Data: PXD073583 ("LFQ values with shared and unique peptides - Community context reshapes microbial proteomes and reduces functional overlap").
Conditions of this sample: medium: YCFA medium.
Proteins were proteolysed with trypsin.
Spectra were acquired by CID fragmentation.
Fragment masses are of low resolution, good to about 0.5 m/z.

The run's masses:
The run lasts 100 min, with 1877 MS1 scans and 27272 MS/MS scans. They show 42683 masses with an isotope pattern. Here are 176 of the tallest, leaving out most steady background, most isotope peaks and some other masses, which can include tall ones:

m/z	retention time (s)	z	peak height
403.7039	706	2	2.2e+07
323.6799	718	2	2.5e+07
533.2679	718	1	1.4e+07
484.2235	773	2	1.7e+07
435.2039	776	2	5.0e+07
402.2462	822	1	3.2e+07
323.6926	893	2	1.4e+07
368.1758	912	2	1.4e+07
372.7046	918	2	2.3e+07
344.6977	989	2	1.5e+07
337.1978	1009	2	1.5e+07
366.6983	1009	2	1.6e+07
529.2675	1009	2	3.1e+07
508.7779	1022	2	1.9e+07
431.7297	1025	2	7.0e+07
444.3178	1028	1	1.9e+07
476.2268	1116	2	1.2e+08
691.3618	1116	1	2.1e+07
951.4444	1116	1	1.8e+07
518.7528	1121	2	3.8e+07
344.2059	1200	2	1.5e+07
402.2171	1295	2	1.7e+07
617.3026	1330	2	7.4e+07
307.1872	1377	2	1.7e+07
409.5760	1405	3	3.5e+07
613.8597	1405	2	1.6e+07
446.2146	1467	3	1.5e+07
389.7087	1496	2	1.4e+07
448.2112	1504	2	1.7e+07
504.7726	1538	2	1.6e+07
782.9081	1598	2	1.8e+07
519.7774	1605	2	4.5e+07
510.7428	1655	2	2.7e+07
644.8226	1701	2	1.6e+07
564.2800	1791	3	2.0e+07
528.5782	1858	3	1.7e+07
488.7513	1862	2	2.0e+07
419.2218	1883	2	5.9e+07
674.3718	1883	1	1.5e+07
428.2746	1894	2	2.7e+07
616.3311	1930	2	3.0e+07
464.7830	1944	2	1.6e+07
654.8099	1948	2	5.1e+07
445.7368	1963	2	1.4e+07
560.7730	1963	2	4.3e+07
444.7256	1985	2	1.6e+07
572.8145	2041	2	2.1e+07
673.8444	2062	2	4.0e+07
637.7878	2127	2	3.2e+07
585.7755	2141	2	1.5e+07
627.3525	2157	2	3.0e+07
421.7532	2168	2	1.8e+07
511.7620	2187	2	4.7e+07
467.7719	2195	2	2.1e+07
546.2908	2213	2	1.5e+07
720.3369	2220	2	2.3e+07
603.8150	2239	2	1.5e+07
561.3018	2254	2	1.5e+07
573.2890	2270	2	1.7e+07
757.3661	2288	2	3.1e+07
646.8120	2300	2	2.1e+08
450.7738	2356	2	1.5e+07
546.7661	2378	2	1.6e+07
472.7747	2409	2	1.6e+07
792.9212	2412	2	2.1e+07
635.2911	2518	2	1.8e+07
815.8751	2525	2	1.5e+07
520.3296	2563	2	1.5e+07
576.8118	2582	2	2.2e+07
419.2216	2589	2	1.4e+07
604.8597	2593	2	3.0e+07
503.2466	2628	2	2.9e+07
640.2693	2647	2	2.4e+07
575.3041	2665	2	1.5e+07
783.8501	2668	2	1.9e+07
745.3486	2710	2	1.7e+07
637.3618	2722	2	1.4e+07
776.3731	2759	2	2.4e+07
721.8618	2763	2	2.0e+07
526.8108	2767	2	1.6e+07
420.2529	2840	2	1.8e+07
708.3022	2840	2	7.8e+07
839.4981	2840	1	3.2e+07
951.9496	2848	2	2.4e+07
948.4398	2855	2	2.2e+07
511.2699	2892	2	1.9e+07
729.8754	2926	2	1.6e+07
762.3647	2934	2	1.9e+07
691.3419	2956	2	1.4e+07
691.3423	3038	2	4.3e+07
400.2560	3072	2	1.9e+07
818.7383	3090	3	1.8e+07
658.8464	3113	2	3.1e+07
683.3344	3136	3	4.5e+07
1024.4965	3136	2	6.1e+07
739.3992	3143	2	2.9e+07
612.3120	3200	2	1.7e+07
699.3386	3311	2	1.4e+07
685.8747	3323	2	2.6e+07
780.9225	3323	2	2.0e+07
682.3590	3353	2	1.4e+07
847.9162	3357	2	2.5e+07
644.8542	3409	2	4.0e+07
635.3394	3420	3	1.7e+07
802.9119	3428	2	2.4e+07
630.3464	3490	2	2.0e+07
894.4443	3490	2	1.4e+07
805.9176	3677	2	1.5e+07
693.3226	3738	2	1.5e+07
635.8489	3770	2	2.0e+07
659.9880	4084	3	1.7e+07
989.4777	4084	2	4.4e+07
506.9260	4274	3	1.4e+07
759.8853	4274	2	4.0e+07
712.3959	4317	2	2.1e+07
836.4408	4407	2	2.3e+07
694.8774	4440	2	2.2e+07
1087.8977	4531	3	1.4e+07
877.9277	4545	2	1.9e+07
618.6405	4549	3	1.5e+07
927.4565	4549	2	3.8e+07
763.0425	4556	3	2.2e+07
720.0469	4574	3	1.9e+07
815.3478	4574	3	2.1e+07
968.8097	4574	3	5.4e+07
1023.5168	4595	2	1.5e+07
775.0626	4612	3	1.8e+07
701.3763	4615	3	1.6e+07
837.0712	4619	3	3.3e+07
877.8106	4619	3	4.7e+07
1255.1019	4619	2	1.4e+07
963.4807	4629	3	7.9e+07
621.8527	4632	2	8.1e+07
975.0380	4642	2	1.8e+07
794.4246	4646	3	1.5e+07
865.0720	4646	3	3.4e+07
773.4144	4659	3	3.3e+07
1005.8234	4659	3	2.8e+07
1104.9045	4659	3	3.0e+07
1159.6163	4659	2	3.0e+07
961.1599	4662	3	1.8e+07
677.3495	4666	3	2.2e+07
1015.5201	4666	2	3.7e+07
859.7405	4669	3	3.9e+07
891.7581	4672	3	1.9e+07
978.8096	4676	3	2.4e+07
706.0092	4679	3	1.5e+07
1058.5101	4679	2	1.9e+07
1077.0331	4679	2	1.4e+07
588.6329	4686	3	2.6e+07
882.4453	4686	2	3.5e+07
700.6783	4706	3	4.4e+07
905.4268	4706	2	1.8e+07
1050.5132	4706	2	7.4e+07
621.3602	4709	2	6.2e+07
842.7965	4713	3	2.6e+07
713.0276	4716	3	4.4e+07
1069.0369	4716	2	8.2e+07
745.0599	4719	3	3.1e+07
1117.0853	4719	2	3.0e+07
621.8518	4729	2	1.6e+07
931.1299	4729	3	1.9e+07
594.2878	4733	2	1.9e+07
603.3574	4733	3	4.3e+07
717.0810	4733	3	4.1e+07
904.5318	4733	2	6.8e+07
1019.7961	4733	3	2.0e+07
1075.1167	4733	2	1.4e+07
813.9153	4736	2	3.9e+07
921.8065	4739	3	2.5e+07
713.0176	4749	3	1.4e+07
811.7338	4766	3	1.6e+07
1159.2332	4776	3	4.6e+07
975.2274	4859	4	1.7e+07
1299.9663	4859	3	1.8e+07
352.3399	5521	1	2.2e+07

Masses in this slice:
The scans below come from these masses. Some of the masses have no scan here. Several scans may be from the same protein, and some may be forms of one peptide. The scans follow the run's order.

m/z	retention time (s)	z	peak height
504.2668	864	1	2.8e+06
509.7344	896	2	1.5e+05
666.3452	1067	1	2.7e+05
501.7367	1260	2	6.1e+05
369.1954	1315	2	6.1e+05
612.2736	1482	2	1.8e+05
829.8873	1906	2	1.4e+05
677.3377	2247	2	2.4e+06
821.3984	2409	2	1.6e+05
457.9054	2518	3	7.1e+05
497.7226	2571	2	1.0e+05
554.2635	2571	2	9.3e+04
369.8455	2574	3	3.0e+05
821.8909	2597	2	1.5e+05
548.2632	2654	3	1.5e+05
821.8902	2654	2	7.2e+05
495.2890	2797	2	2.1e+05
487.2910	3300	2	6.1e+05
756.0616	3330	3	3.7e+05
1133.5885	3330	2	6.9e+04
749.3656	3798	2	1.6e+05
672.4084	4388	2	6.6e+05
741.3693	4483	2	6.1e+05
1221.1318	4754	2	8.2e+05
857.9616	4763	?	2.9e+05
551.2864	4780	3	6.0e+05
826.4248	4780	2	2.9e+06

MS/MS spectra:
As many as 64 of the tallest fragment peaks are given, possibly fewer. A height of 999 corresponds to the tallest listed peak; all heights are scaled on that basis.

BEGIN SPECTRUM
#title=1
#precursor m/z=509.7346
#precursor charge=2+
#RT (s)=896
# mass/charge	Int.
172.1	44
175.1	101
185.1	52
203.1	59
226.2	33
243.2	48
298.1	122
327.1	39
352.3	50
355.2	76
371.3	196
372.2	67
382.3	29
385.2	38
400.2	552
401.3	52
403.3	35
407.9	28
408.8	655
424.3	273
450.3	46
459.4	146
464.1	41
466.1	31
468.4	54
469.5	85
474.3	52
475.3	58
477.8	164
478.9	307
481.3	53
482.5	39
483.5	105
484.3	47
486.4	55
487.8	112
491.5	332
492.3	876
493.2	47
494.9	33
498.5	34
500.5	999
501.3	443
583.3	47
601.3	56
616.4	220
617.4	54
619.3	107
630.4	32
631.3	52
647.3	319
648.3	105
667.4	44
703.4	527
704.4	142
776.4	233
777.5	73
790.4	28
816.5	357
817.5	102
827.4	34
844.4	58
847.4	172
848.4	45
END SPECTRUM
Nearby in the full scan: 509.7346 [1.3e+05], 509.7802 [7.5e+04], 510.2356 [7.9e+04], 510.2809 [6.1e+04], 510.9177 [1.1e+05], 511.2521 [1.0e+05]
Labelled peaks:
- y(1) +R, 175.1
- y(3) +PV, 371.3
- y(5) +M[+15.9949]E, 647.3
- y(6) +E, 776.4
- y(7) +A, 847.4
- y(7)++, 424.3
- y(8)++ +N, 481.3
- b(2) +GN, 172.1
- b(3) +A, 243.2
- b(4) +E, 372.2
- b(6) +M[+15.9949]E, 648.3
- b(8) +PV, 844.4
- b(3)-NH3, 226.2
- b(4)-NH3, 355.2
- b(6)-NH3, 631.3
- b(8)-NH3, 827.4
- y(6) 13C, 777.5
- y(7) 13C, 848.4
Top hit: GNAEM[+15.9949]EPVR (99%)
Source protein: Uncharacterized protein, UPF0371 family (SAMN02745229_00002, A0A1M5PIV7, Butyrivibrio fibrisolvens)

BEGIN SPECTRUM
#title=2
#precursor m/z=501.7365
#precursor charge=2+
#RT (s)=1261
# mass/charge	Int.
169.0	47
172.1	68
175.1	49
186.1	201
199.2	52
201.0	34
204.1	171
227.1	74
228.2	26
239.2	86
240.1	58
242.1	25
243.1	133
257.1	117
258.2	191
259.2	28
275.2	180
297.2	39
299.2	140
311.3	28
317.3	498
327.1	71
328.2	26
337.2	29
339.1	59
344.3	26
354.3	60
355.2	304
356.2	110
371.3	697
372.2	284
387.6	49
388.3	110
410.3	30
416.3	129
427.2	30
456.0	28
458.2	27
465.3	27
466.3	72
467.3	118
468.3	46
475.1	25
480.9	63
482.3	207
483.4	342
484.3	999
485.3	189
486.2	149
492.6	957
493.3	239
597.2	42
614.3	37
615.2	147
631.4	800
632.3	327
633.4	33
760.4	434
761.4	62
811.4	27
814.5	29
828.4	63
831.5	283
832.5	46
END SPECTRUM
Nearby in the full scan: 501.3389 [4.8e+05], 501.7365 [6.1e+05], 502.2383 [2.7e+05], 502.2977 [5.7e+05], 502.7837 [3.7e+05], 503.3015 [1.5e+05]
Compared with scan 1, the neutral mass is about 16.00 Da lighter. Recurring here: scan 1's b(2), b(3), y(1) and y(3). Shifted by that mass, divided by the ion's charge: that scan's b(8) to 828.4, y(5) to 631.4, y(6) to 760.4, y(7) to 831.5, y(7)++ to 416.3.
Labelled peaks:
- y(1) +R, 175.1
- y(3) +PV, 371.3
- y(5) +ME, 631.4
- y(6) +E, 760.4
- y(7) +A, 831.5
- y(7)++, 416.3
- b(2) +GN, 172.1
- b(3) +A, 243.1
- b(8), 828.4
- y(2)-NH3, 257.1
- y(4)-H2O, 482.3
- y(7)-NH3, 814.5
- b(4)-NH3, 355.2
- b(6)-NH3, 615.2
- b(8)-NH3, 811.4
- precursor-H2O++, 492.6
- y(6) 13C, 761.4
- y(7) 13C, 832.5
Top hit: GNAEMEPVR (98%)
Source protein: Uncharacterized protein, UPF0371 family (SAMN02745229_00002, A0A1M5PIV7, Butyrivibrio fibrisolvens)

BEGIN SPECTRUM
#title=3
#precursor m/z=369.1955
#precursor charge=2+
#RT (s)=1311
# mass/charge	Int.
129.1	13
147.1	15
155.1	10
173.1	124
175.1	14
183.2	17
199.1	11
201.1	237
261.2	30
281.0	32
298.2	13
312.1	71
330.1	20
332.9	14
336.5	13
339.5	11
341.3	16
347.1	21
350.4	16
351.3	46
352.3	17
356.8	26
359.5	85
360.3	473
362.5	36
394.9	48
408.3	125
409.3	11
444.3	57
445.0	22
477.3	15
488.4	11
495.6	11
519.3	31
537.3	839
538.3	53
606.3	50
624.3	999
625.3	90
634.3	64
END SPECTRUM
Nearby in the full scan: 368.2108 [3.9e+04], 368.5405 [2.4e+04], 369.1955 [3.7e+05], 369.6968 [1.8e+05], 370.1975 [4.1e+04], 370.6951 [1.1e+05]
Labelled peaks:
- y(3) +GGK, 261.2
- y(4) +F, 408.3
- y(5) +E, 537.3
- y(6) +S, 624.3
- b(2) +IS, 201.1
- b(3) +E, 330.1
- y(5)-H2O, 519.3
- y(6)-H2O, 606.3
- b(3)-H2O, 312.1
- a(2), 173.1
- precursor-H2O++, 360.3
- y(4) 13C, 409.3
- y(5) 13C, 538.3
- y(6) 13C, 625.3
Top hit: ISEFGGK (99%)
Source protein: Uncharacterized protein, UPF0371 family (SAMN02745229_00002, A0A1M5PIV7, Butyrivibrio fibrisolvens)

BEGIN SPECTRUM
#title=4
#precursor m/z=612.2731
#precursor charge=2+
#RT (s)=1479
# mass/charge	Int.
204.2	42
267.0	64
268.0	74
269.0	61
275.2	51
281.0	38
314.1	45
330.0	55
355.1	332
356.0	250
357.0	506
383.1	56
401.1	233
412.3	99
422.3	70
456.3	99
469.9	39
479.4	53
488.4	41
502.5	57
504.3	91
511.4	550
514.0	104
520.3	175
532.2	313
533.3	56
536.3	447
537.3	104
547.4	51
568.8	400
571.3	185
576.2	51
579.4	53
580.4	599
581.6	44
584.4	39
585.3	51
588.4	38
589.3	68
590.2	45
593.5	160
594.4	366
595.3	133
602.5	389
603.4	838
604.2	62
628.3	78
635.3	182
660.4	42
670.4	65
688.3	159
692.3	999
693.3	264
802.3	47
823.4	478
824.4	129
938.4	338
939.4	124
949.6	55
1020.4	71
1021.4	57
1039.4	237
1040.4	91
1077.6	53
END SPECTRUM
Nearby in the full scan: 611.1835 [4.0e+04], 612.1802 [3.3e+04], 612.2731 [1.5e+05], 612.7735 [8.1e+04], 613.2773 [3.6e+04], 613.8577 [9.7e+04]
Labelled peaks:
- y(2) +GK, 204.2
- y(3) +A, 275.2
- y(4) +M[+15.9949], 422.3
- y(5) +N, 536.3
- y(6) +V, 635.3
- y(7) +G, 692.3
- y(8) +M, 823.4
- y(8)++, 412.3
- y(9) +D, 938.4
- y(9)++, 469.9
- y(10) +T, 1039.4
- y(10)++, 520.3
- y(11)++ +P, 568.8
- b(4), 401.1
- b(5) +M, 532.2
- b(6) +G, 589.3
- b(7) +V, 688.3
- b(8) +N, 802.3
- b(10) +M[+15.9949]A, 1020.4
- b(11) +G, 1077.6
- b(4)-H2O, 383.1
- b(6)-H2O, 571.3
- b(7)-H2O, 670.4
- a(5), 504.3
- a(7), 660.4
- precursor-H2O++, 603.4
- b(5) 13C, 533.3
- y(5) 13C, 537.3
- y(7) 13C, 693.3
- y(8) 13C, 824.4
- y(9) 13C, 939.4
- y(10) 13C, 1040.4
Top hit: SPTDMGVNM[+15.9949]AGK (99%)
Source protein: Uncharacterized protein, UPF0371 family (SAMN02745229_00002, A0A1M5PIV7, Butyrivibrio fibrisolvens)

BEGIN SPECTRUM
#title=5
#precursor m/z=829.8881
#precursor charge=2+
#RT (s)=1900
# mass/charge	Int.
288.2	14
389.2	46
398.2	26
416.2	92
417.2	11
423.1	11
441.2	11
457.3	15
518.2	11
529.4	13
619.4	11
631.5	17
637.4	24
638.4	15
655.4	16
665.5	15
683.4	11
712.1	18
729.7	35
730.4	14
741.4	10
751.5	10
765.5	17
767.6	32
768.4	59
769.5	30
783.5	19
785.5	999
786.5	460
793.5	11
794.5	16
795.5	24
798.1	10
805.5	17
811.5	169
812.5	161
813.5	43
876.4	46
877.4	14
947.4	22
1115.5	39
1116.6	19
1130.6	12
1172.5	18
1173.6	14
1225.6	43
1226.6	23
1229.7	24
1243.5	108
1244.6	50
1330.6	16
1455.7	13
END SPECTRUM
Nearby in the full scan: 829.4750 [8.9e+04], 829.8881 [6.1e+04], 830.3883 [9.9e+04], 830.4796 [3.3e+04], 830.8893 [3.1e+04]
Labelled peaks:
- y(4), 416.2
- y(8), 876.4
- y(9) +A, 947.4
- y(11) +PA, 1115.5
- y(13) +GG, 1229.7
- y(15)++ +QT, 729.7
- b(13), 1243.5
- y(4)-H2O, 398.2
- y(16)-H2O++, 785.5
- b(13)-H2O, 1225.6
- y(4) 13C, 417.2
- y(8) 13C, 877.4
- y(11) 13C, 1116.6
- b(13) 13C, 1244.6
Top hit: AEQTGGPAAAM[+15.9949]ELPN[+0.9840]GK (95%)
Source protein: Uncharacterized protein, UPF0371 family (SAMN02745229_00002, A0A1M5PIV7, Butyrivibrio fibrisolvens)

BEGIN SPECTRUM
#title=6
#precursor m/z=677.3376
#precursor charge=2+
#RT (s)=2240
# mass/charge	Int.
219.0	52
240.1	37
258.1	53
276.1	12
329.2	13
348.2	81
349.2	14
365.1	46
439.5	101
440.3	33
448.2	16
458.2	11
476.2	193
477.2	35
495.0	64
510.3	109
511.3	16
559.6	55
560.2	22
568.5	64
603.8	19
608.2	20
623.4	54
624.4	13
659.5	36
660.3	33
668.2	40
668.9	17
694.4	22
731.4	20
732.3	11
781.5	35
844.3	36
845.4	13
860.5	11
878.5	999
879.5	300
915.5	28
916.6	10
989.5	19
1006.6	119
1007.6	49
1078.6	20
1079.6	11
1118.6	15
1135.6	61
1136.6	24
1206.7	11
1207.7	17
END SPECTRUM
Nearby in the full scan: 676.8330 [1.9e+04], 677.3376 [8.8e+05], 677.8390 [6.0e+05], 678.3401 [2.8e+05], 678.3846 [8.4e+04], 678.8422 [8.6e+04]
Labelled peaks:
- y(4), 510.3
- y(5) +I, 623.4
- y(6) +A, 694.4
- y(7) +S, 781.5
- y(8) +P, 878.5
- y(8)++, 439.5
- y(9) +Q, 1006.6
- y(10) +E, 1135.6
- y(10)++, 568.5
- b(2) +FA, 219.0
- b(3) +E, 348.2
- b(4) +Q, 476.2
- b(6) +PS, 660.3
- b(7) +A, 731.4
- b(8) +I, 844.3
- b(9) +A, 915.5
- b(10) +Y, 1078.6
- y(2)-H2O, 258.1
- y(8)-H2O, 860.5
- y(9)-H2O++, 495.0
- b(4)-H2O, 458.2
- b(4) 13C, 477.2
- y(4) 13C, 511.3
- y(5) 13C, 624.4
- b(7) 13C, 732.3
- b(8) 13C, 845.4
- y(8) 13C, 879.5
- b(9) 13C, 916.6
- y(9) 13C, 1007.6
- b(10) 13C, 1079.6
- y(10) 13C, 1136.6
Top hit: FAEQPSAIAYEK (99%)
Source protein: Uncharacterized protein, UPF0371 family (SAMN02745229_00002, A0A1M5PIV7, Butyrivibrio fibrisolvens)

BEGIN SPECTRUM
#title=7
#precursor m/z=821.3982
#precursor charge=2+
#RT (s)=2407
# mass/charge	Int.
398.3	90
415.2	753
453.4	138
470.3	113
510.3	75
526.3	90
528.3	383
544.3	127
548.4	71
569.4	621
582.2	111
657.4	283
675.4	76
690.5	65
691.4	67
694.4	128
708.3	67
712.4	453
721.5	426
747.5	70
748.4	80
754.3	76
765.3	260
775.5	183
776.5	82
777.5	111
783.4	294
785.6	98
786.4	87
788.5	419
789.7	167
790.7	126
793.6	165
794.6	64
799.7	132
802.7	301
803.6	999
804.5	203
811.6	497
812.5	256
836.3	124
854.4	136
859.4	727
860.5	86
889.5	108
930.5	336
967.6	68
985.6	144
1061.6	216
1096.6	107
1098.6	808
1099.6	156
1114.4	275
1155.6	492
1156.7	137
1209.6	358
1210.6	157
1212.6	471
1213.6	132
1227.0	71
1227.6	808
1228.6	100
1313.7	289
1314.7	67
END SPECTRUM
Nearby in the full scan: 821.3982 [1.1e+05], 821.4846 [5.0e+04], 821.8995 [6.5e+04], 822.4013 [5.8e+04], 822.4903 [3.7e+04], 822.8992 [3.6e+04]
Compared with scan 5, this peptide measures about 16.98 Da lighter. Shifted by that mass, divided by the ion's charge: scan 5's y(8) to 859.4, y(9) to 930.5, y(11) to 1098.6, y(13) to 1212.6, y(15)++ to 721.5.
Labelled peaks:
- y(4), 415.2
- y(5) +L, 528.3
- y(6) +E, 657.4
- y(7) +M, 788.5
- y(8) +A, 859.4
- y(9) +A, 930.5
- y(11) +PA, 1098.6
- y(12) +G, 1155.6
- y(13) +G, 1212.6
- y(14) +T, 1313.7
- y(15)++ +Q, 721.5
- b(6), 544.3
- b(8) +PA, 712.4
- b(9) +A, 783.4
- b(10) +A, 854.4
- b(11) +M, 985.6
- b(12) +E, 1114.4
- b(13) +L, 1227.6
- y(4)-NH3, 398.3
- y(5)-H2O, 510.3
- b(5)-NH3, 470.3
- b(6)-H2O, 526.3
- b(8)-H2O, 694.4
- b(9)-H2O, 765.3
- b(10)-H2O, 836.3
- b(11)-H2O, 967.6
- b(13)-H2O, 1209.6
- y(8) 13C, 860.5
- y(11) 13C, 1099.6
- y(12) 13C, 1156.7
- y(13) 13C, 1213.6
- b(13) 13C, 1228.6
- y(14) 13C, 1314.7
Top hit: AEQTGGPAAAMELPNGK (99%)
Source protein: Uncharacterized protein, UPF0371 family (SAMN02745229_00002, A0A1M5PIV7, Butyrivibrio fibrisolvens)

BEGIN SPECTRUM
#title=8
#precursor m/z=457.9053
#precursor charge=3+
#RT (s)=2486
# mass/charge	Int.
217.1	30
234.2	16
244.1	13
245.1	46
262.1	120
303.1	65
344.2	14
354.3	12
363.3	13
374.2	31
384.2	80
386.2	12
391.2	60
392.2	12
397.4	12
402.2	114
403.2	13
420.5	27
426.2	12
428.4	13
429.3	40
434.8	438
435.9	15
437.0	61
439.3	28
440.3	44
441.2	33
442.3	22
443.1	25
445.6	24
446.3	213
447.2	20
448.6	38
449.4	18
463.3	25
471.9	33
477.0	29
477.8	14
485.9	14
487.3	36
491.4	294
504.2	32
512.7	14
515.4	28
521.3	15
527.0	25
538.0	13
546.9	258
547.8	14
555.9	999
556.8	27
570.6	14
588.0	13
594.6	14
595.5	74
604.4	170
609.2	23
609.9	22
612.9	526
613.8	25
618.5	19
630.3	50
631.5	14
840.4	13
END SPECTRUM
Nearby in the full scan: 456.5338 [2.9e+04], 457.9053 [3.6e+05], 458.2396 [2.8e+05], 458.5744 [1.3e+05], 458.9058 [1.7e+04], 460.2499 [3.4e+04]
Labelled peaks: none
Top hit: no confident match

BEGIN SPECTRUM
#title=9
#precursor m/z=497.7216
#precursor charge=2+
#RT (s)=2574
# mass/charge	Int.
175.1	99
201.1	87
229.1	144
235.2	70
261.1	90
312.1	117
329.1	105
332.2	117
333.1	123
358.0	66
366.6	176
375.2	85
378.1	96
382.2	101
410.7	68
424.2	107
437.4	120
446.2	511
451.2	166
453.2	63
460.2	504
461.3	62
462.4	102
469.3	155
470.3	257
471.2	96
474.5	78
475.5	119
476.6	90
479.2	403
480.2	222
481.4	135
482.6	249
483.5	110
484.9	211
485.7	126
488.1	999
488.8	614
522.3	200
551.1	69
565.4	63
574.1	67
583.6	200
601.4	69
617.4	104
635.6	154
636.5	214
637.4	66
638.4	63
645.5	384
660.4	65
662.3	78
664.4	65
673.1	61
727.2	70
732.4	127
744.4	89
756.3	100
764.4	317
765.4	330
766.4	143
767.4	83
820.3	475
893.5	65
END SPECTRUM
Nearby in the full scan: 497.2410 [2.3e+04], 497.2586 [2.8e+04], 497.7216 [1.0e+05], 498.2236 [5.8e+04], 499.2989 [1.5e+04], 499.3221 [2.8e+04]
Labelled peaks:
- y(1) +R, 175.1
- y(3) +AS, 333.1
- y(4) +H, 470.3
- y(5) +F, 617.4
- y(6) +D, 732.4
- y(7)++ +D, 424.2
- b(3) +FDD, 378.1
- b(5) +FH, 662.3
- b(7) +AS, 820.3
- y(4)-NH3, 453.2
- a(2), 235.2
- precursor-H2O++, 488.8
- y(4) 13C, 471.2
Top hit: FDDFHASR (99%)
Source protein: Uncharacterized protein, UPF0371 family (SAMN02745229_00002, A0A1M5PIV7, Butyrivibrio fibrisolvens)

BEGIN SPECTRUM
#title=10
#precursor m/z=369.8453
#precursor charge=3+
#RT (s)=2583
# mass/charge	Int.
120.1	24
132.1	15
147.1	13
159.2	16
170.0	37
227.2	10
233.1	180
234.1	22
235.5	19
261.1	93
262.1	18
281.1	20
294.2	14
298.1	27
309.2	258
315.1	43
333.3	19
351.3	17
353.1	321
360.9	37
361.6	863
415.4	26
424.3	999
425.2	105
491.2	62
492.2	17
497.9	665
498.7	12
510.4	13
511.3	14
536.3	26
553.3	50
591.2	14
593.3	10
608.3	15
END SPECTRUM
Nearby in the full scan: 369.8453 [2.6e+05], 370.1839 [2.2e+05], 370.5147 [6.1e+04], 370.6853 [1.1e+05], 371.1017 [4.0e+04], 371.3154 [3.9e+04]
Labelled peaks:
- y(5)++, 309.2
- y(7)++ +DD, 424.3
- y(8)++ +F, 497.9
- b(2) +LF, 261.1
- b(4) +DD, 491.2
- y(3)-H2O, 315.1
- a(2), 233.1
- F immonium, 120.1
- b(4) 13C, 492.2
Top hit: LFDDFHASR (99%)
Source protein: Uncharacterized protein, UPF0371 family (SAMN02745229_00002, A0A1M5PIV7, Butyrivibrio fibrisolvens)

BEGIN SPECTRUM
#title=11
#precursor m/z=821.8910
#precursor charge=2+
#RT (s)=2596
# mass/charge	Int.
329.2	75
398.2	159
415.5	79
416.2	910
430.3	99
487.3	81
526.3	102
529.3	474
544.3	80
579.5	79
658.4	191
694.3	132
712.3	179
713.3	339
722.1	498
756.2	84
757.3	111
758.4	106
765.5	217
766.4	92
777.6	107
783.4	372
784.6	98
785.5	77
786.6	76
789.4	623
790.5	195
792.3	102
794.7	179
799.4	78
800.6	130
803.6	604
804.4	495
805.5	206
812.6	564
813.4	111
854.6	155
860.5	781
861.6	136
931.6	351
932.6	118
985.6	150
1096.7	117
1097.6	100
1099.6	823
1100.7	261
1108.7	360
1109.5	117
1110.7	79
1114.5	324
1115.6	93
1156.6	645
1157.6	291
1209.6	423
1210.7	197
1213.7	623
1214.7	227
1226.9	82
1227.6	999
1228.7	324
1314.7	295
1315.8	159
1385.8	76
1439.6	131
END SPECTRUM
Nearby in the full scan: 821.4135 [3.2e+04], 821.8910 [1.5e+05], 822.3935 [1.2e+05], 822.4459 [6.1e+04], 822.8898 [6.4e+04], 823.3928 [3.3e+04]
Compared with scan 7, this peptide measures about 0.99 Da heavier. Shared peaks include scan 7's b(6), b(8), b(9), b(10), b(11), b(12) and b(13).
Labelled peaks:
- y(4), 416.2
- y(5) +L, 529.3
- y(6) +E, 658.4
- y(7) +M, 789.4
- y(8) +A, 860.5
- y(9) +A, 931.6
- y(11) +PA, 1099.6
- y(12) +G, 1156.6
- y(13) +G, 1213.7
- y(14) +T, 1314.7
- y(15)++ +Q, 722.1
- b(3) +AEQ, 329.2
- b(4) +T, 430.3
- b(5) +G, 487.3
- b(6) +G, 544.3
- b(8) +PA, 712.3
- b(9) +A, 783.4
- b(10) +A, 854.6
- b(11) +M, 985.6
- b(12) +E, 1114.5
- b(13) +L, 1227.6
- b(15) +PN[+0.9840], 1439.6
- y(4)-H2O, 398.2
- y(16)-H2O++, 777.6
- b(6)-H2O, 526.3
- b(9)-H2O, 765.5
- b(13)-H2O, 1209.6
- precursor-H2O++, 812.6
- b(9) 13C, 784.6
- y(7) 13C, 790.5
- y(8) 13C, 861.6
- y(9) 13C, 932.6
- y(11) 13C, 1100.7
- b(12) 13C, 1115.6
- y(12) 13C, 1157.6
- b(13)-H2O 13C, 1210.7
- y(13) 13C, 1214.7
- b(13) 13C, 1228.7
- y(14) 13C, 1315.8
Top hit: AEQTGGPAAAMELPN[+0.9840]GK (98%)
Source protein: Uncharacterized protein, UPF0371 family (SAMN02745229_00002, A0A1M5PIV7, Butyrivibrio fibrisolvens)

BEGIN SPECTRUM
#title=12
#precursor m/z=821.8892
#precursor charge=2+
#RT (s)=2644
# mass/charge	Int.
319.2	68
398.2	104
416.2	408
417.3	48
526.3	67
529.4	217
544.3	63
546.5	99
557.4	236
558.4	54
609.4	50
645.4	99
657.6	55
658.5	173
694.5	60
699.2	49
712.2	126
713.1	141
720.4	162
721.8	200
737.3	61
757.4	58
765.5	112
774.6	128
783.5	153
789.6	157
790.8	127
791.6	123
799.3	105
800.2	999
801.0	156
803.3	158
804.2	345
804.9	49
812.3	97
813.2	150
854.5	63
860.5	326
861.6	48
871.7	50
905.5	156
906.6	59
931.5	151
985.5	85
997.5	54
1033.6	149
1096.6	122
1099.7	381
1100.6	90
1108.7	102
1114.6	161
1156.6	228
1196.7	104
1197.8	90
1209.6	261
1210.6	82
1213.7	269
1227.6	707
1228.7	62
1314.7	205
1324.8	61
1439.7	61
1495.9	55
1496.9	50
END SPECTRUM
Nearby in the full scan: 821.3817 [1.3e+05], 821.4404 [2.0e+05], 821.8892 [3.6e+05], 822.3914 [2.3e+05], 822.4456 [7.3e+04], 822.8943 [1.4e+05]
Same precursor as scan 11. The peaks in common include scan 11's y(6), y(7), y(8), y(9), y(11), y(12), y(13) and y(14).
Labelled peaks:
- y(3) +N[+0.9840]GK, 319.2
- y(4) +P, 416.2
- y(5) +L, 529.4
- y(6) +E, 658.5
- y(7) +M, 789.6
- y(8) +A, 860.5
- y(9) +A, 931.5
- y(11) +PA, 1099.7
- y(12) +G, 1156.6
- y(13) +G, 1213.7
- y(14) +T, 1314.7
- b(6), 544.3
- b(9) +PAA, 783.5
- b(10) +A, 854.5
- b(11) +M, 985.5
- b(12) +E, 1114.6
- b(13) +L, 1227.6
- b(14) +P, 1324.8
- b(15) +N[+0.9840], 1439.7
- y(13)-NH3, 1196.7
- y(15)-H2O++, 713.1
- b(6)-H2O, 526.3
- b(8)-H2O, 694.5
- b(12)-H2O, 1096.6
- b(13)-H2O, 1209.6
- precursor-H2O++, 813.2
- y(4) 13C, 417.3
- y(8) 13C, 861.6
- y(11) 13C, 1100.6
- y(13)-NH3 13C, 1197.8
- b(13) 13C, 1228.7
Top hit: AEQTGGPAAAMELPN[+0.9840]GK (98%)
Source protein: Uncharacterized protein, UPF0371 family (SAMN02745229_00002, A0A1M5PIV7, Butyrivibrio fibrisolvens)

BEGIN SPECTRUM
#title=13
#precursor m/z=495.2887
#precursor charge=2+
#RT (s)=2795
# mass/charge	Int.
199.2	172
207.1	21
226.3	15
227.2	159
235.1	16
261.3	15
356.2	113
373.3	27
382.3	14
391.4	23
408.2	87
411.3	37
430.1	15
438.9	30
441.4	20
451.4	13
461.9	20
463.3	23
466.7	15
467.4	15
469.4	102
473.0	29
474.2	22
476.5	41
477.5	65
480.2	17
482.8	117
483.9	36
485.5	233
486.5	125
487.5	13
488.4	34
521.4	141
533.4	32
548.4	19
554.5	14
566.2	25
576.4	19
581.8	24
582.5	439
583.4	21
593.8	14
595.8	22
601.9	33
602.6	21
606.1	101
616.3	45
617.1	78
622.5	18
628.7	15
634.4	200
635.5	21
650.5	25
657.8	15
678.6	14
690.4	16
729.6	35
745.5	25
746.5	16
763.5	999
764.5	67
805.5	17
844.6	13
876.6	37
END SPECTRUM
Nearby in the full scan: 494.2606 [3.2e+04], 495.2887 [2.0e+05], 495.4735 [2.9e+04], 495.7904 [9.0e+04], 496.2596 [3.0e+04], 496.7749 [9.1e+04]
Labelled peaks:
- y(3) +M[+15.9949]NK, 408.2
- y(4) +L, 521.4
- y(5) +L, 634.4
- y(6) +E, 763.5
- y(7) +I, 876.6
- y(7)++, 438.9
- b(2) +II, 227.2
- b(3) +E, 356.2
- b(4) +L, 469.4
- b(5) +L, 582.5
- b(6) +M[+15.9949], 729.6
- y(6)-H2O, 745.5
- a(2), 199.2
- b(5) 13C, 583.4
- y(5) 13C, 635.5
- y(6) 13C, 764.5
Top hit: IIELLM[+15.9949]NK (99%)
Source protein: Uncharacterized protein, UPF0371 family (SAMN02745229_00002, A0A1M5PIV7, Butyrivibrio fibrisolvens)

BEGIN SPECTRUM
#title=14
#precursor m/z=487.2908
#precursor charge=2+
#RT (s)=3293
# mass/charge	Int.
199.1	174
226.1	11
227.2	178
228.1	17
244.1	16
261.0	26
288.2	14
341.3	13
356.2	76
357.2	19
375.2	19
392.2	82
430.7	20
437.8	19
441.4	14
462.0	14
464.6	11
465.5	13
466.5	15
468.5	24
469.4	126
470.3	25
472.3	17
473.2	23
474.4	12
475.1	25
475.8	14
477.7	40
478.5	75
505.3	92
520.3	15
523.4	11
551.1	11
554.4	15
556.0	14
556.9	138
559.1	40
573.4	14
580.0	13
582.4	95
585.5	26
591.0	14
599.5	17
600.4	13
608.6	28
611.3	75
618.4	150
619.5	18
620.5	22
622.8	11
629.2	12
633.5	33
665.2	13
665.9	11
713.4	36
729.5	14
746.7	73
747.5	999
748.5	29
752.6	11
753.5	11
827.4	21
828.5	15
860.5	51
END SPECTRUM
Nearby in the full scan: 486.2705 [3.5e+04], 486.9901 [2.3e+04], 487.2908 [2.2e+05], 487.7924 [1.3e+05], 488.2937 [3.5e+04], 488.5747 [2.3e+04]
Relative to scan 13, the neutral mass is about 16.00 Da lighter. Shared peaks include that scan's b(2), b(3), b(4) and b(5). Moved by the same mass: that scan's b(6) to 713.4, y(3) to 392.2, y(4) to 505.3, y(5) to 618.4, y(6) to 747.5.
Labelled peaks:
- y(3) +MNK, 392.2
- y(4) +L, 505.3
- y(5) +L, 618.4
- y(6) +E, 747.5
- y(7) +I, 860.5
- b(2) +II, 227.2
- b(3) +E, 356.2
- b(4) +L, 469.4
- b(5) +L, 582.4
- b(6) +M, 713.4
- b(7) +N, 827.4
- a(2), 199.1
- precursor-H2O++, 478.5
- b(3) 13C, 357.2
- b(4) 13C, 470.3
- y(5) 13C, 619.5
- y(6) 13C, 748.5
Top hit: IIELLMNK (99%)
Source protein: Uncharacterized protein, UPF0371 family (SAMN02745229_00002, A0A1M5PIV7, Butyrivibrio fibrisolvens)

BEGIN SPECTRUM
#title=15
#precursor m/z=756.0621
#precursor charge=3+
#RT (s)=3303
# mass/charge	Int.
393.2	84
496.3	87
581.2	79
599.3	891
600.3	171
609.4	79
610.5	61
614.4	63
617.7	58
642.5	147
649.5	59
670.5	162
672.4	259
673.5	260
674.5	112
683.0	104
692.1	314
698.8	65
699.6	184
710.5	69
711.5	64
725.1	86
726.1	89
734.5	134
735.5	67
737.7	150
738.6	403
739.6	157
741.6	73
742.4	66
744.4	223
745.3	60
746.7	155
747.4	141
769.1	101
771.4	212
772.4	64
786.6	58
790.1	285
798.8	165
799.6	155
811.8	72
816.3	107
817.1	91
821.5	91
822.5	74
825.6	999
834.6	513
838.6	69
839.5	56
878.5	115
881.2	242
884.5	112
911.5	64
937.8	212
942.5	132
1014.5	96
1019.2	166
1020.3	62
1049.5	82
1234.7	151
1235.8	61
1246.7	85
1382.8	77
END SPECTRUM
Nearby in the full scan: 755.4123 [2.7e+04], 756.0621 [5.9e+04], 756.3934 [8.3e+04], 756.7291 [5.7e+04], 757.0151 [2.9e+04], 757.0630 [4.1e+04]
Labelled peaks:
- y(7), 599.3
- y(8) +A, 670.5
- y(9) +T, 771.4
- y(10) +I, 884.5
- y(17)++, 816.3
- y(18)++ +E, 881.2
- y(19)++ +I, 937.8
- y(20)++ +Y, 1019.2
- b(3) +NDY, 393.2
- b(11)++, 642.5
- b(12) +V, 1382.8
- b(12)++, 692.1
- b(14)++ +IT, 798.8
- b(15)++ +A, 834.6
- b(17)++ +PG, 911.5
- y(7)-H2O, 581.2
- b(12)-H2O++, 683.0
- b(14)-H2O++, 790.1
- b(15)-H2O++, 825.6
- y(7) 13C, 600.3
- y(9) 13C, 772.4
Top hit: NDYIETTHPLVVITAPGPGSGK (90%)
Source protein: Uncharacterized protein, UPF0371 family (SAMN02745229_00002, A0A1M5PIV7, Butyrivibrio fibrisolvens)

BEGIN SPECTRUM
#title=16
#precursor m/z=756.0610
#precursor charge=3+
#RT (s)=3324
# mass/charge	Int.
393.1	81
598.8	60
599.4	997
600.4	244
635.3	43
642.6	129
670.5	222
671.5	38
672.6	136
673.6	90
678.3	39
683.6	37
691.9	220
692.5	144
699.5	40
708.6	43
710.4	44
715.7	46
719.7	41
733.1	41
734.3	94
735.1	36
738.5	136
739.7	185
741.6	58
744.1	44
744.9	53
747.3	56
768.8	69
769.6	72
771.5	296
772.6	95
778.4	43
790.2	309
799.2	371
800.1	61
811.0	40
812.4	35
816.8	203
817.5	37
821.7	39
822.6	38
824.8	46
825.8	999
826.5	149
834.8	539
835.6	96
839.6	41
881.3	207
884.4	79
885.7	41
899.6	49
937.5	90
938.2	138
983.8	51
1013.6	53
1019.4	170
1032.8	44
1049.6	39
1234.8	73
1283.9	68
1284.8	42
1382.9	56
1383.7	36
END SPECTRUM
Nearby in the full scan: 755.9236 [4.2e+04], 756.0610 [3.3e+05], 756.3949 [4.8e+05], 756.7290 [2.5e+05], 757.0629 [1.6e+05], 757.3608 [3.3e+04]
The same precursor as scan 15 and at about the same time. Recurring here: that scan's b(15)++, y(7), y(8), y(9), y(10), y(18)++, y(19)++ and y(20)++.
Labelled peaks:
- y(7), 599.4
- y(8) +A, 670.5
- y(9) +T, 771.5
- y(10) +I, 884.4
- y(11) +V, 983.8
- y(15)++, 715.7
- y(17)++ +TT, 816.8
- y(18)++ +E, 881.3
- y(19)++ +I, 937.5
- y(20)++ +Y, 1019.4
- b(3) +NDY, 393.1
- b(5) +IE, 635.3
- b(11), 1283.9
- b(11)++, 642.6
- b(12) +V, 1382.9
- b(12)++, 691.9
- b(14)++ +IT, 799.2
- b(15)++ +A, 834.8
- b(13)-H2O++, 739.7
- b(14)-H2O++, 790.2
- b(15)-H2O++, 825.8
- y(7) 13C, 600.4
- y(8) 13C, 671.5
- y(9) 13C, 772.6
- b(11) 13C, 1284.8
- b(12) 13C, 1383.7
Top hit: NDYIETTHPLVVITAPGPGSGK (99%)
Source protein: Uncharacterized protein, UPF0371 family (SAMN02745229_00002, A0A1M5PIV7, Butyrivibrio fibrisolvens)

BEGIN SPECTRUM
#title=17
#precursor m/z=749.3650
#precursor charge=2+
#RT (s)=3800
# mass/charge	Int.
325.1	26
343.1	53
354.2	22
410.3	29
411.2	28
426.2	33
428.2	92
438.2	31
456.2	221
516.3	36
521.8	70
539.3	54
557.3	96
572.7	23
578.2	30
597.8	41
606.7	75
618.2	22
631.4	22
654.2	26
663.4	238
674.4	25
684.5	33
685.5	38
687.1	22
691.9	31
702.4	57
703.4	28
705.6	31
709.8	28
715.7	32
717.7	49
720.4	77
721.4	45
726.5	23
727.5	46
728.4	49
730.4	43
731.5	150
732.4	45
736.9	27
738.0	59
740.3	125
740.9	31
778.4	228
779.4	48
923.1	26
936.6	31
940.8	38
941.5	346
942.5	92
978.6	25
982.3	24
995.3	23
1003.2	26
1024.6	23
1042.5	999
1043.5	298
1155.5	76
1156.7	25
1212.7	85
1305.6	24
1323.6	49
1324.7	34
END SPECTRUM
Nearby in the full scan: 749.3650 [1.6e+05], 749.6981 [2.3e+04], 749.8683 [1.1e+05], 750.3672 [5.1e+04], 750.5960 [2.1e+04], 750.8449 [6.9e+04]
Labelled peaks:
- y(4), 516.3
- y(5) +M[+15.9949], 663.4
- y(6) +D, 778.4
- y(7) +Y, 941.5
- y(8) +T, 1042.5
- y(8)++, 521.8
- y(9) +I, 1155.5
- y(10) +G, 1212.7
- b(4), 343.1
- b(5) +I, 456.2
- b(6) +T, 557.3
- b(7) +Y, 720.4
- b(12), 1323.6
- y(8)-H2O, 1024.6
- b(5)-H2O, 438.2
- b(6)-H2O, 539.3
- b(7)-H2O, 702.4
- b(12)-H2O, 1305.6
- a(5), 428.2
- precursor-H2O++, 740.3
- b(7)-H2O 13C, 703.4
- b(7) 13C, 721.4
- y(6) 13C, 779.4
- y(7) 13C, 942.5
- y(8) 13C, 1043.5
- y(9) 13C, 1156.7
- b(12) 13C, 1324.7
Top hit: GDLGITYDM[+15.9949]DLLR (99%)
Source protein: Uncharacterized protein, UPF0371 family (SAMN02745229_00002, A0A1M5PIV7, Butyrivibrio fibrisolvens)

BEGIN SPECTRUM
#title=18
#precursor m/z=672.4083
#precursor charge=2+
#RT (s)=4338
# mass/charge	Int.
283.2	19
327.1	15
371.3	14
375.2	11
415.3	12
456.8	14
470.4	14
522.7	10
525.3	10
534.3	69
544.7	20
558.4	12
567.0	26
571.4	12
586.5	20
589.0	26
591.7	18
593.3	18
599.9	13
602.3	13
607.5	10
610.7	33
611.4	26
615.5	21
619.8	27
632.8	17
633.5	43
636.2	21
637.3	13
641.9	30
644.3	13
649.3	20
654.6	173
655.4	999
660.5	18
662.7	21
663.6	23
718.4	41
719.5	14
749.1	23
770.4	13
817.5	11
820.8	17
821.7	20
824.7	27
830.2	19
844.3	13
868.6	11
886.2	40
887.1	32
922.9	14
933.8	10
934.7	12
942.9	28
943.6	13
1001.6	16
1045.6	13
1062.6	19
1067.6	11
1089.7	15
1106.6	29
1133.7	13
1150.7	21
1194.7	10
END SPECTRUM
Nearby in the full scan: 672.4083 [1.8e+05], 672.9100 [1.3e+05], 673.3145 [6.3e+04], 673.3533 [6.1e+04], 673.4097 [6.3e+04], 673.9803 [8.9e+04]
Labelled peaks: none
Top hit: unassigned

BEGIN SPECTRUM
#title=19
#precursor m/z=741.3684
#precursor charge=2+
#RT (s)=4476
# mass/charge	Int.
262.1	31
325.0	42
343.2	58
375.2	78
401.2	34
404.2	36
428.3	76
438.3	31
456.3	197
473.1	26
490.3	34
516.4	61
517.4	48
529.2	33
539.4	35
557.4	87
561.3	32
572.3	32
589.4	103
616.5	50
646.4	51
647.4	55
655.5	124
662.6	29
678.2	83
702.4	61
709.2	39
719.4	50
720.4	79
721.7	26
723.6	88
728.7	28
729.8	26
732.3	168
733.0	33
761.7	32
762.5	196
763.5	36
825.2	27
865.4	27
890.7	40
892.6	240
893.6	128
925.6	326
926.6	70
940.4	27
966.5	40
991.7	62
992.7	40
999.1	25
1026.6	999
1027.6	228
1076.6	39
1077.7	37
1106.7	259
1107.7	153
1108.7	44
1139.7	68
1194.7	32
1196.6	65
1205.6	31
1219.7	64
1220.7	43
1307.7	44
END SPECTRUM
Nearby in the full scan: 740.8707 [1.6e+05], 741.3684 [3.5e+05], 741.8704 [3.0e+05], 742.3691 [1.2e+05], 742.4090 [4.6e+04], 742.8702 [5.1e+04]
Compared with scan 17, this peptide measures about 15.99 Da lighter. Shared peaks include scan 17's b(4), b(5), b(6), b(7) and y(4). Shifted by that mass: scan 17's b(12) to 1307.7, y(5) to 647.4, y(6) to 762.5, y(7) to 925.6, y(8) to 1026.6.
Labelled peaks:
- y(3) +LLR, 401.2
- y(4) +D, 516.4
- y(5) +M, 647.4
- y(6) +D, 762.5
- y(7) +Y, 925.6
- y(8) +T, 1026.6
- y(9) +I, 1139.7
- y(10) +G, 1196.6
- y(11)++ +L, 655.5
- b(4), 343.2
- b(5) +I, 456.3
- b(6) +T, 557.4
- b(7) +Y, 720.4
- b(9) +DM, 966.5
- b(11) +DL, 1194.7
- b(12) +L, 1307.7
- b(5)-H2O, 438.3
- b(6)-H2O, 539.4
- b(7)-H2O, 702.4
- a(5), 428.3
- precursor-H2O++, 732.3
- y(6) 13C, 763.5
- y(7) 13C, 926.6
- y(8) 13C, 1027.6
Top hit: GDLGITYDMDLLR (99%)
Source protein: Uncharacterized protein, UPF0371 family (SAMN02745229_00002, A0A1M5PIV7, Butyrivibrio fibrisolvens)

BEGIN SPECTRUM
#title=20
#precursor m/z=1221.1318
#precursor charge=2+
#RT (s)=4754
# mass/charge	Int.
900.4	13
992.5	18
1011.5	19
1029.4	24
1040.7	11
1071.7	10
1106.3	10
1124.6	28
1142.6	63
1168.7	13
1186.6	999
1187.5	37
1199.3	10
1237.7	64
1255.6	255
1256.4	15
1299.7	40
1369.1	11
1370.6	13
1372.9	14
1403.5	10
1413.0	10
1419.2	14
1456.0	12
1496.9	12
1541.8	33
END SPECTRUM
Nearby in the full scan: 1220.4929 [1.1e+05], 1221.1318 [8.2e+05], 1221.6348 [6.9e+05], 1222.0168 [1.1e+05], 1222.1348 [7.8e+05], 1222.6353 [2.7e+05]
Labelled peaks:
- y(10), 1186.6
- y(11) +I, 1299.7
- y(13) +EL, 1541.8
- b(10), 1029.4
- b(11) +L, 1142.6
- b(12) +I, 1255.6
- b(11)-H2O, 1124.6
- b(12)-H2O, 1237.7
- y(10) 13C, 1187.5
- b(12) 13C, 1256.4
Top hit: ELAGIDDSVELIPPDFIEPIMK (60%)
Source protein: Uncharacterized protein, UPF0371 family (SAMN02745229_00002, A0A1M5PIV7, Butyrivibrio fibrisolvens), if the peptide is right

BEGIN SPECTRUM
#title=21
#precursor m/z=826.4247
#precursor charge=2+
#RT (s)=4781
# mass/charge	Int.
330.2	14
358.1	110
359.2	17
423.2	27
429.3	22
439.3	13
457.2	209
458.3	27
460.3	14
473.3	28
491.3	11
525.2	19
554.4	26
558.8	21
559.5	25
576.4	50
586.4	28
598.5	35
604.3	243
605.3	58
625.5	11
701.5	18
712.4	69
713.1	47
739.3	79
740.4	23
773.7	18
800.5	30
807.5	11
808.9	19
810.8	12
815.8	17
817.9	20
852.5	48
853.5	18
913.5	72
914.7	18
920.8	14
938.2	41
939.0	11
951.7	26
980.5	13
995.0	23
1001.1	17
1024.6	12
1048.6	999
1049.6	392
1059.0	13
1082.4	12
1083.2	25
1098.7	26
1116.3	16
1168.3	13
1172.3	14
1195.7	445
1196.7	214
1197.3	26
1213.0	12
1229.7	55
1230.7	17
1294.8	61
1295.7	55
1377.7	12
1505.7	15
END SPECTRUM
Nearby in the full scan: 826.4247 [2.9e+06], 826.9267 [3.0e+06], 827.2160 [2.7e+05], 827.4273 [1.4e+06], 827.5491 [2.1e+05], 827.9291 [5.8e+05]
Labelled peaks:
- y(3) +FEK, 423.2
- y(4) +M, 554.4
- y(6) +NA, 739.3
- y(7) +L, 852.5
- y(8) +V, 951.7
- y(9) +P, 1048.6
- y(10) +F, 1195.7
- y(10)++, 598.5
- y(11) +V, 1294.8
- y(12)++ +E, 712.4
- b(3) +DIE, 358.1
- b(4) +V, 457.2
- b(5) +F, 604.3
- b(7) +PV, 800.5
- b(8) +L, 913.5
- b(10) +NA, 1098.7
- b(11) +M, 1229.7
- b(5)-H2O, 586.4
- a(4), 429.3
- a(5), 576.4
- b(3) 13C, 359.2
- b(4) 13C, 458.3
- b(5) 13C, 605.3
- y(6) 13C, 740.4
- y(7) 13C, 853.5
- y(9) 13C, 1049.6
- y(10) 13C, 1196.7
- b(11) 13C, 1230.7
- y(11) 13C, 1295.7
Top hit: DIEVFPVLNAMFEK (99%)
Source protein: Uncharacterized protein, UPF0371 family (SAMN02745229_00002, A0A1M5PIV7, Butyrivibrio fibrisolvens)

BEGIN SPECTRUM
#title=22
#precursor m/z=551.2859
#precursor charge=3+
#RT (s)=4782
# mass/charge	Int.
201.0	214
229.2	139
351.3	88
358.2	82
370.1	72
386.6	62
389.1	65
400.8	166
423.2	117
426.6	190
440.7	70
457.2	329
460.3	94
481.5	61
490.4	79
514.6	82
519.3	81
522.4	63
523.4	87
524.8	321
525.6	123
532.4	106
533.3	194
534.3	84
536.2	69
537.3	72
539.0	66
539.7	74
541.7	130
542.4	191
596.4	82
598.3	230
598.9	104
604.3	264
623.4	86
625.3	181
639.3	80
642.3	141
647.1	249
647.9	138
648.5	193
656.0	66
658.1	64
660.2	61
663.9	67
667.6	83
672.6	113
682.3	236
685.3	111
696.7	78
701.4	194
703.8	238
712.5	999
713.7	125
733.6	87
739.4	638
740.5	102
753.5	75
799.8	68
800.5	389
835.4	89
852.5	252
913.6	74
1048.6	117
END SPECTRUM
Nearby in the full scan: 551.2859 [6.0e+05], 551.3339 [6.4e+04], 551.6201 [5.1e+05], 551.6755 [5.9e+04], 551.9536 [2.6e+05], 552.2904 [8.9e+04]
Same neutral mass as scan 21, at another charge and at about the same time. Recurring here: scan 21's b(7), b(8), y(3), y(6), y(7), y(9), y(10)++ and y(12)++.
Labelled peaks:
- y(3) +FEK, 423.2
- y(5) +AM, 625.3
- y(6) +N, 739.4
- y(7) +L, 852.5
- y(7)++, 426.6
- y(9) +PV, 1048.6
- y(9)++, 524.8
- y(10)++ +F, 598.3
- y(12)++ +EV, 712.5
- b(2) +DI, 229.2
- b(3) +E, 358.2
- b(4) +V, 457.2
- b(5) +F, 604.3
- b(6) +P, 701.4
- b(7) +V, 800.5
- b(7)++, 400.8
- b(8) +L, 913.6
- b(9)++ +N, 514.6
- b(13)++, 753.5
- y(4)-NH3, 537.3
- y(7)-NH3, 835.4
- y(6) 13C, 740.5
Top hit: DIEVFPVLNAMFEK (99%)
Source protein: Uncharacterized protein, UPF0371 family (SAMN02745229_00002, A0A1M5PIV7, Butyrivibrio fibrisolvens)

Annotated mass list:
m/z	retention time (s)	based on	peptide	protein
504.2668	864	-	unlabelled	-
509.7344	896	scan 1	GNAEM[+15.9949]EPVR	Uncharacterized protein, UPF0371 family (A0A1M5PIV7)
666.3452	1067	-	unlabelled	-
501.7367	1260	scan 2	GNAEMEPVR	Uncharacterized protein, UPF0371 family (A0A1M5PIV7)
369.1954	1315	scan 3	ISEFGGK	Uncharacterized protein, UPF0371 family (A0A1M5PIV7)
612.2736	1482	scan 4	SPTDMGVNM[+15.9949]AGK	Uncharacterized protein, UPF0371 family (A0A1M5PIV7)
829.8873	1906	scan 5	AEQTGGPAAAM[+15.9949]ELPN[+0.9840]GK	Uncharacterized protein, UPF0371 family (A0A1M5PIV7)
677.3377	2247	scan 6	FAEQPSAIAYEK	Uncharacterized protein, UPF0371 family (A0A1M5PIV7)
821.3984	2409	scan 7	AEQTGGPAAAMELPNGK	Uncharacterized protein, UPF0371 family (A0A1M5PIV7)
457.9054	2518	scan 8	unlabelled	-
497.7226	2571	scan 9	FDDFHASR	Uncharacterized protein, UPF0371 family (A0A1M5PIV7)
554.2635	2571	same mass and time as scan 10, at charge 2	LFDDFHASR	Uncharacterized protein, UPF0371 family (A0A1M5PIV7)
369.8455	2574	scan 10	LFDDFHASR	Uncharacterized protein, UPF0371 family (A0A1M5PIV7)
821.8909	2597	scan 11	AEQTGGPAAAMELPN[+0.9840]GK	Uncharacterized protein, UPF0371 family (A0A1M5PIV7)
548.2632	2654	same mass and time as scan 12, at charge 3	AEQTGGPAAAMELPN[+0.9840]GK	Uncharacterized protein, UPF0371 family (A0A1M5PIV7)
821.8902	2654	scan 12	AEQTGGPAAAMELPN[+0.9840]GK	Uncharacterized protein, UPF0371 family (A0A1M5PIV7)
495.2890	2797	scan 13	IIELLM[+15.9949]NK	Uncharacterized protein, UPF0371 family (A0A1M5PIV7)
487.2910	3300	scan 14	IIELLMNK	Uncharacterized protein, UPF0371 family (A0A1M5PIV7)
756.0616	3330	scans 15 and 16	NDYIETTHPLVVITAPGPGSGK	Uncharacterized protein, UPF0371 family (A0A1M5PIV7)
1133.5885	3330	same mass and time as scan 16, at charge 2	NDYIETTHPLVVITAPGPGSGK	Uncharacterized protein, UPF0371 family (A0A1M5PIV7)
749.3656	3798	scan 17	GDLGITYDM[+15.9949]DLLR	Uncharacterized protein, UPF0371 family (A0A1M5PIV7)
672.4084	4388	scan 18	unlabelled	-
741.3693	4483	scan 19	GDLGITYDMDLLR	Uncharacterized protein, UPF0371 family (A0A1M5PIV7)
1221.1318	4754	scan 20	ELAGIDDSVELIPPDFIEPIMK (uncertain)	Uncharacterized protein, UPF0371 family (A0A1M5PIV7), if the peptide is right
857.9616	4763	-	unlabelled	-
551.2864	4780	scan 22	DIEVFPVLNAMFEK	Uncharacterized protein, UPF0371 family (A0A1M5PIV7)
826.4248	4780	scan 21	DIEVFPVLNAMFEK	Uncharacterized protein, UPF0371 family (A0A1M5PIV7)

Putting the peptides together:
- Scans 1, 2, 3, 4, 5, 6, 7, 9, 10, 11, 12, 13, 14, 15, 16, 17, 19, 21 and 22: 11 peptides of Uncharacterized protein, UPF0371 family (SAMN02745229_00002, A0A1M5PIV7, Butyrivibrio fibrisolvens). These scans cover residues 23-29, 38-46, 85-97, 117-128, 162-183, 255-268, 277-288, 318-334 and 352-368 of its 494 residues. Scan 20 may belong here too.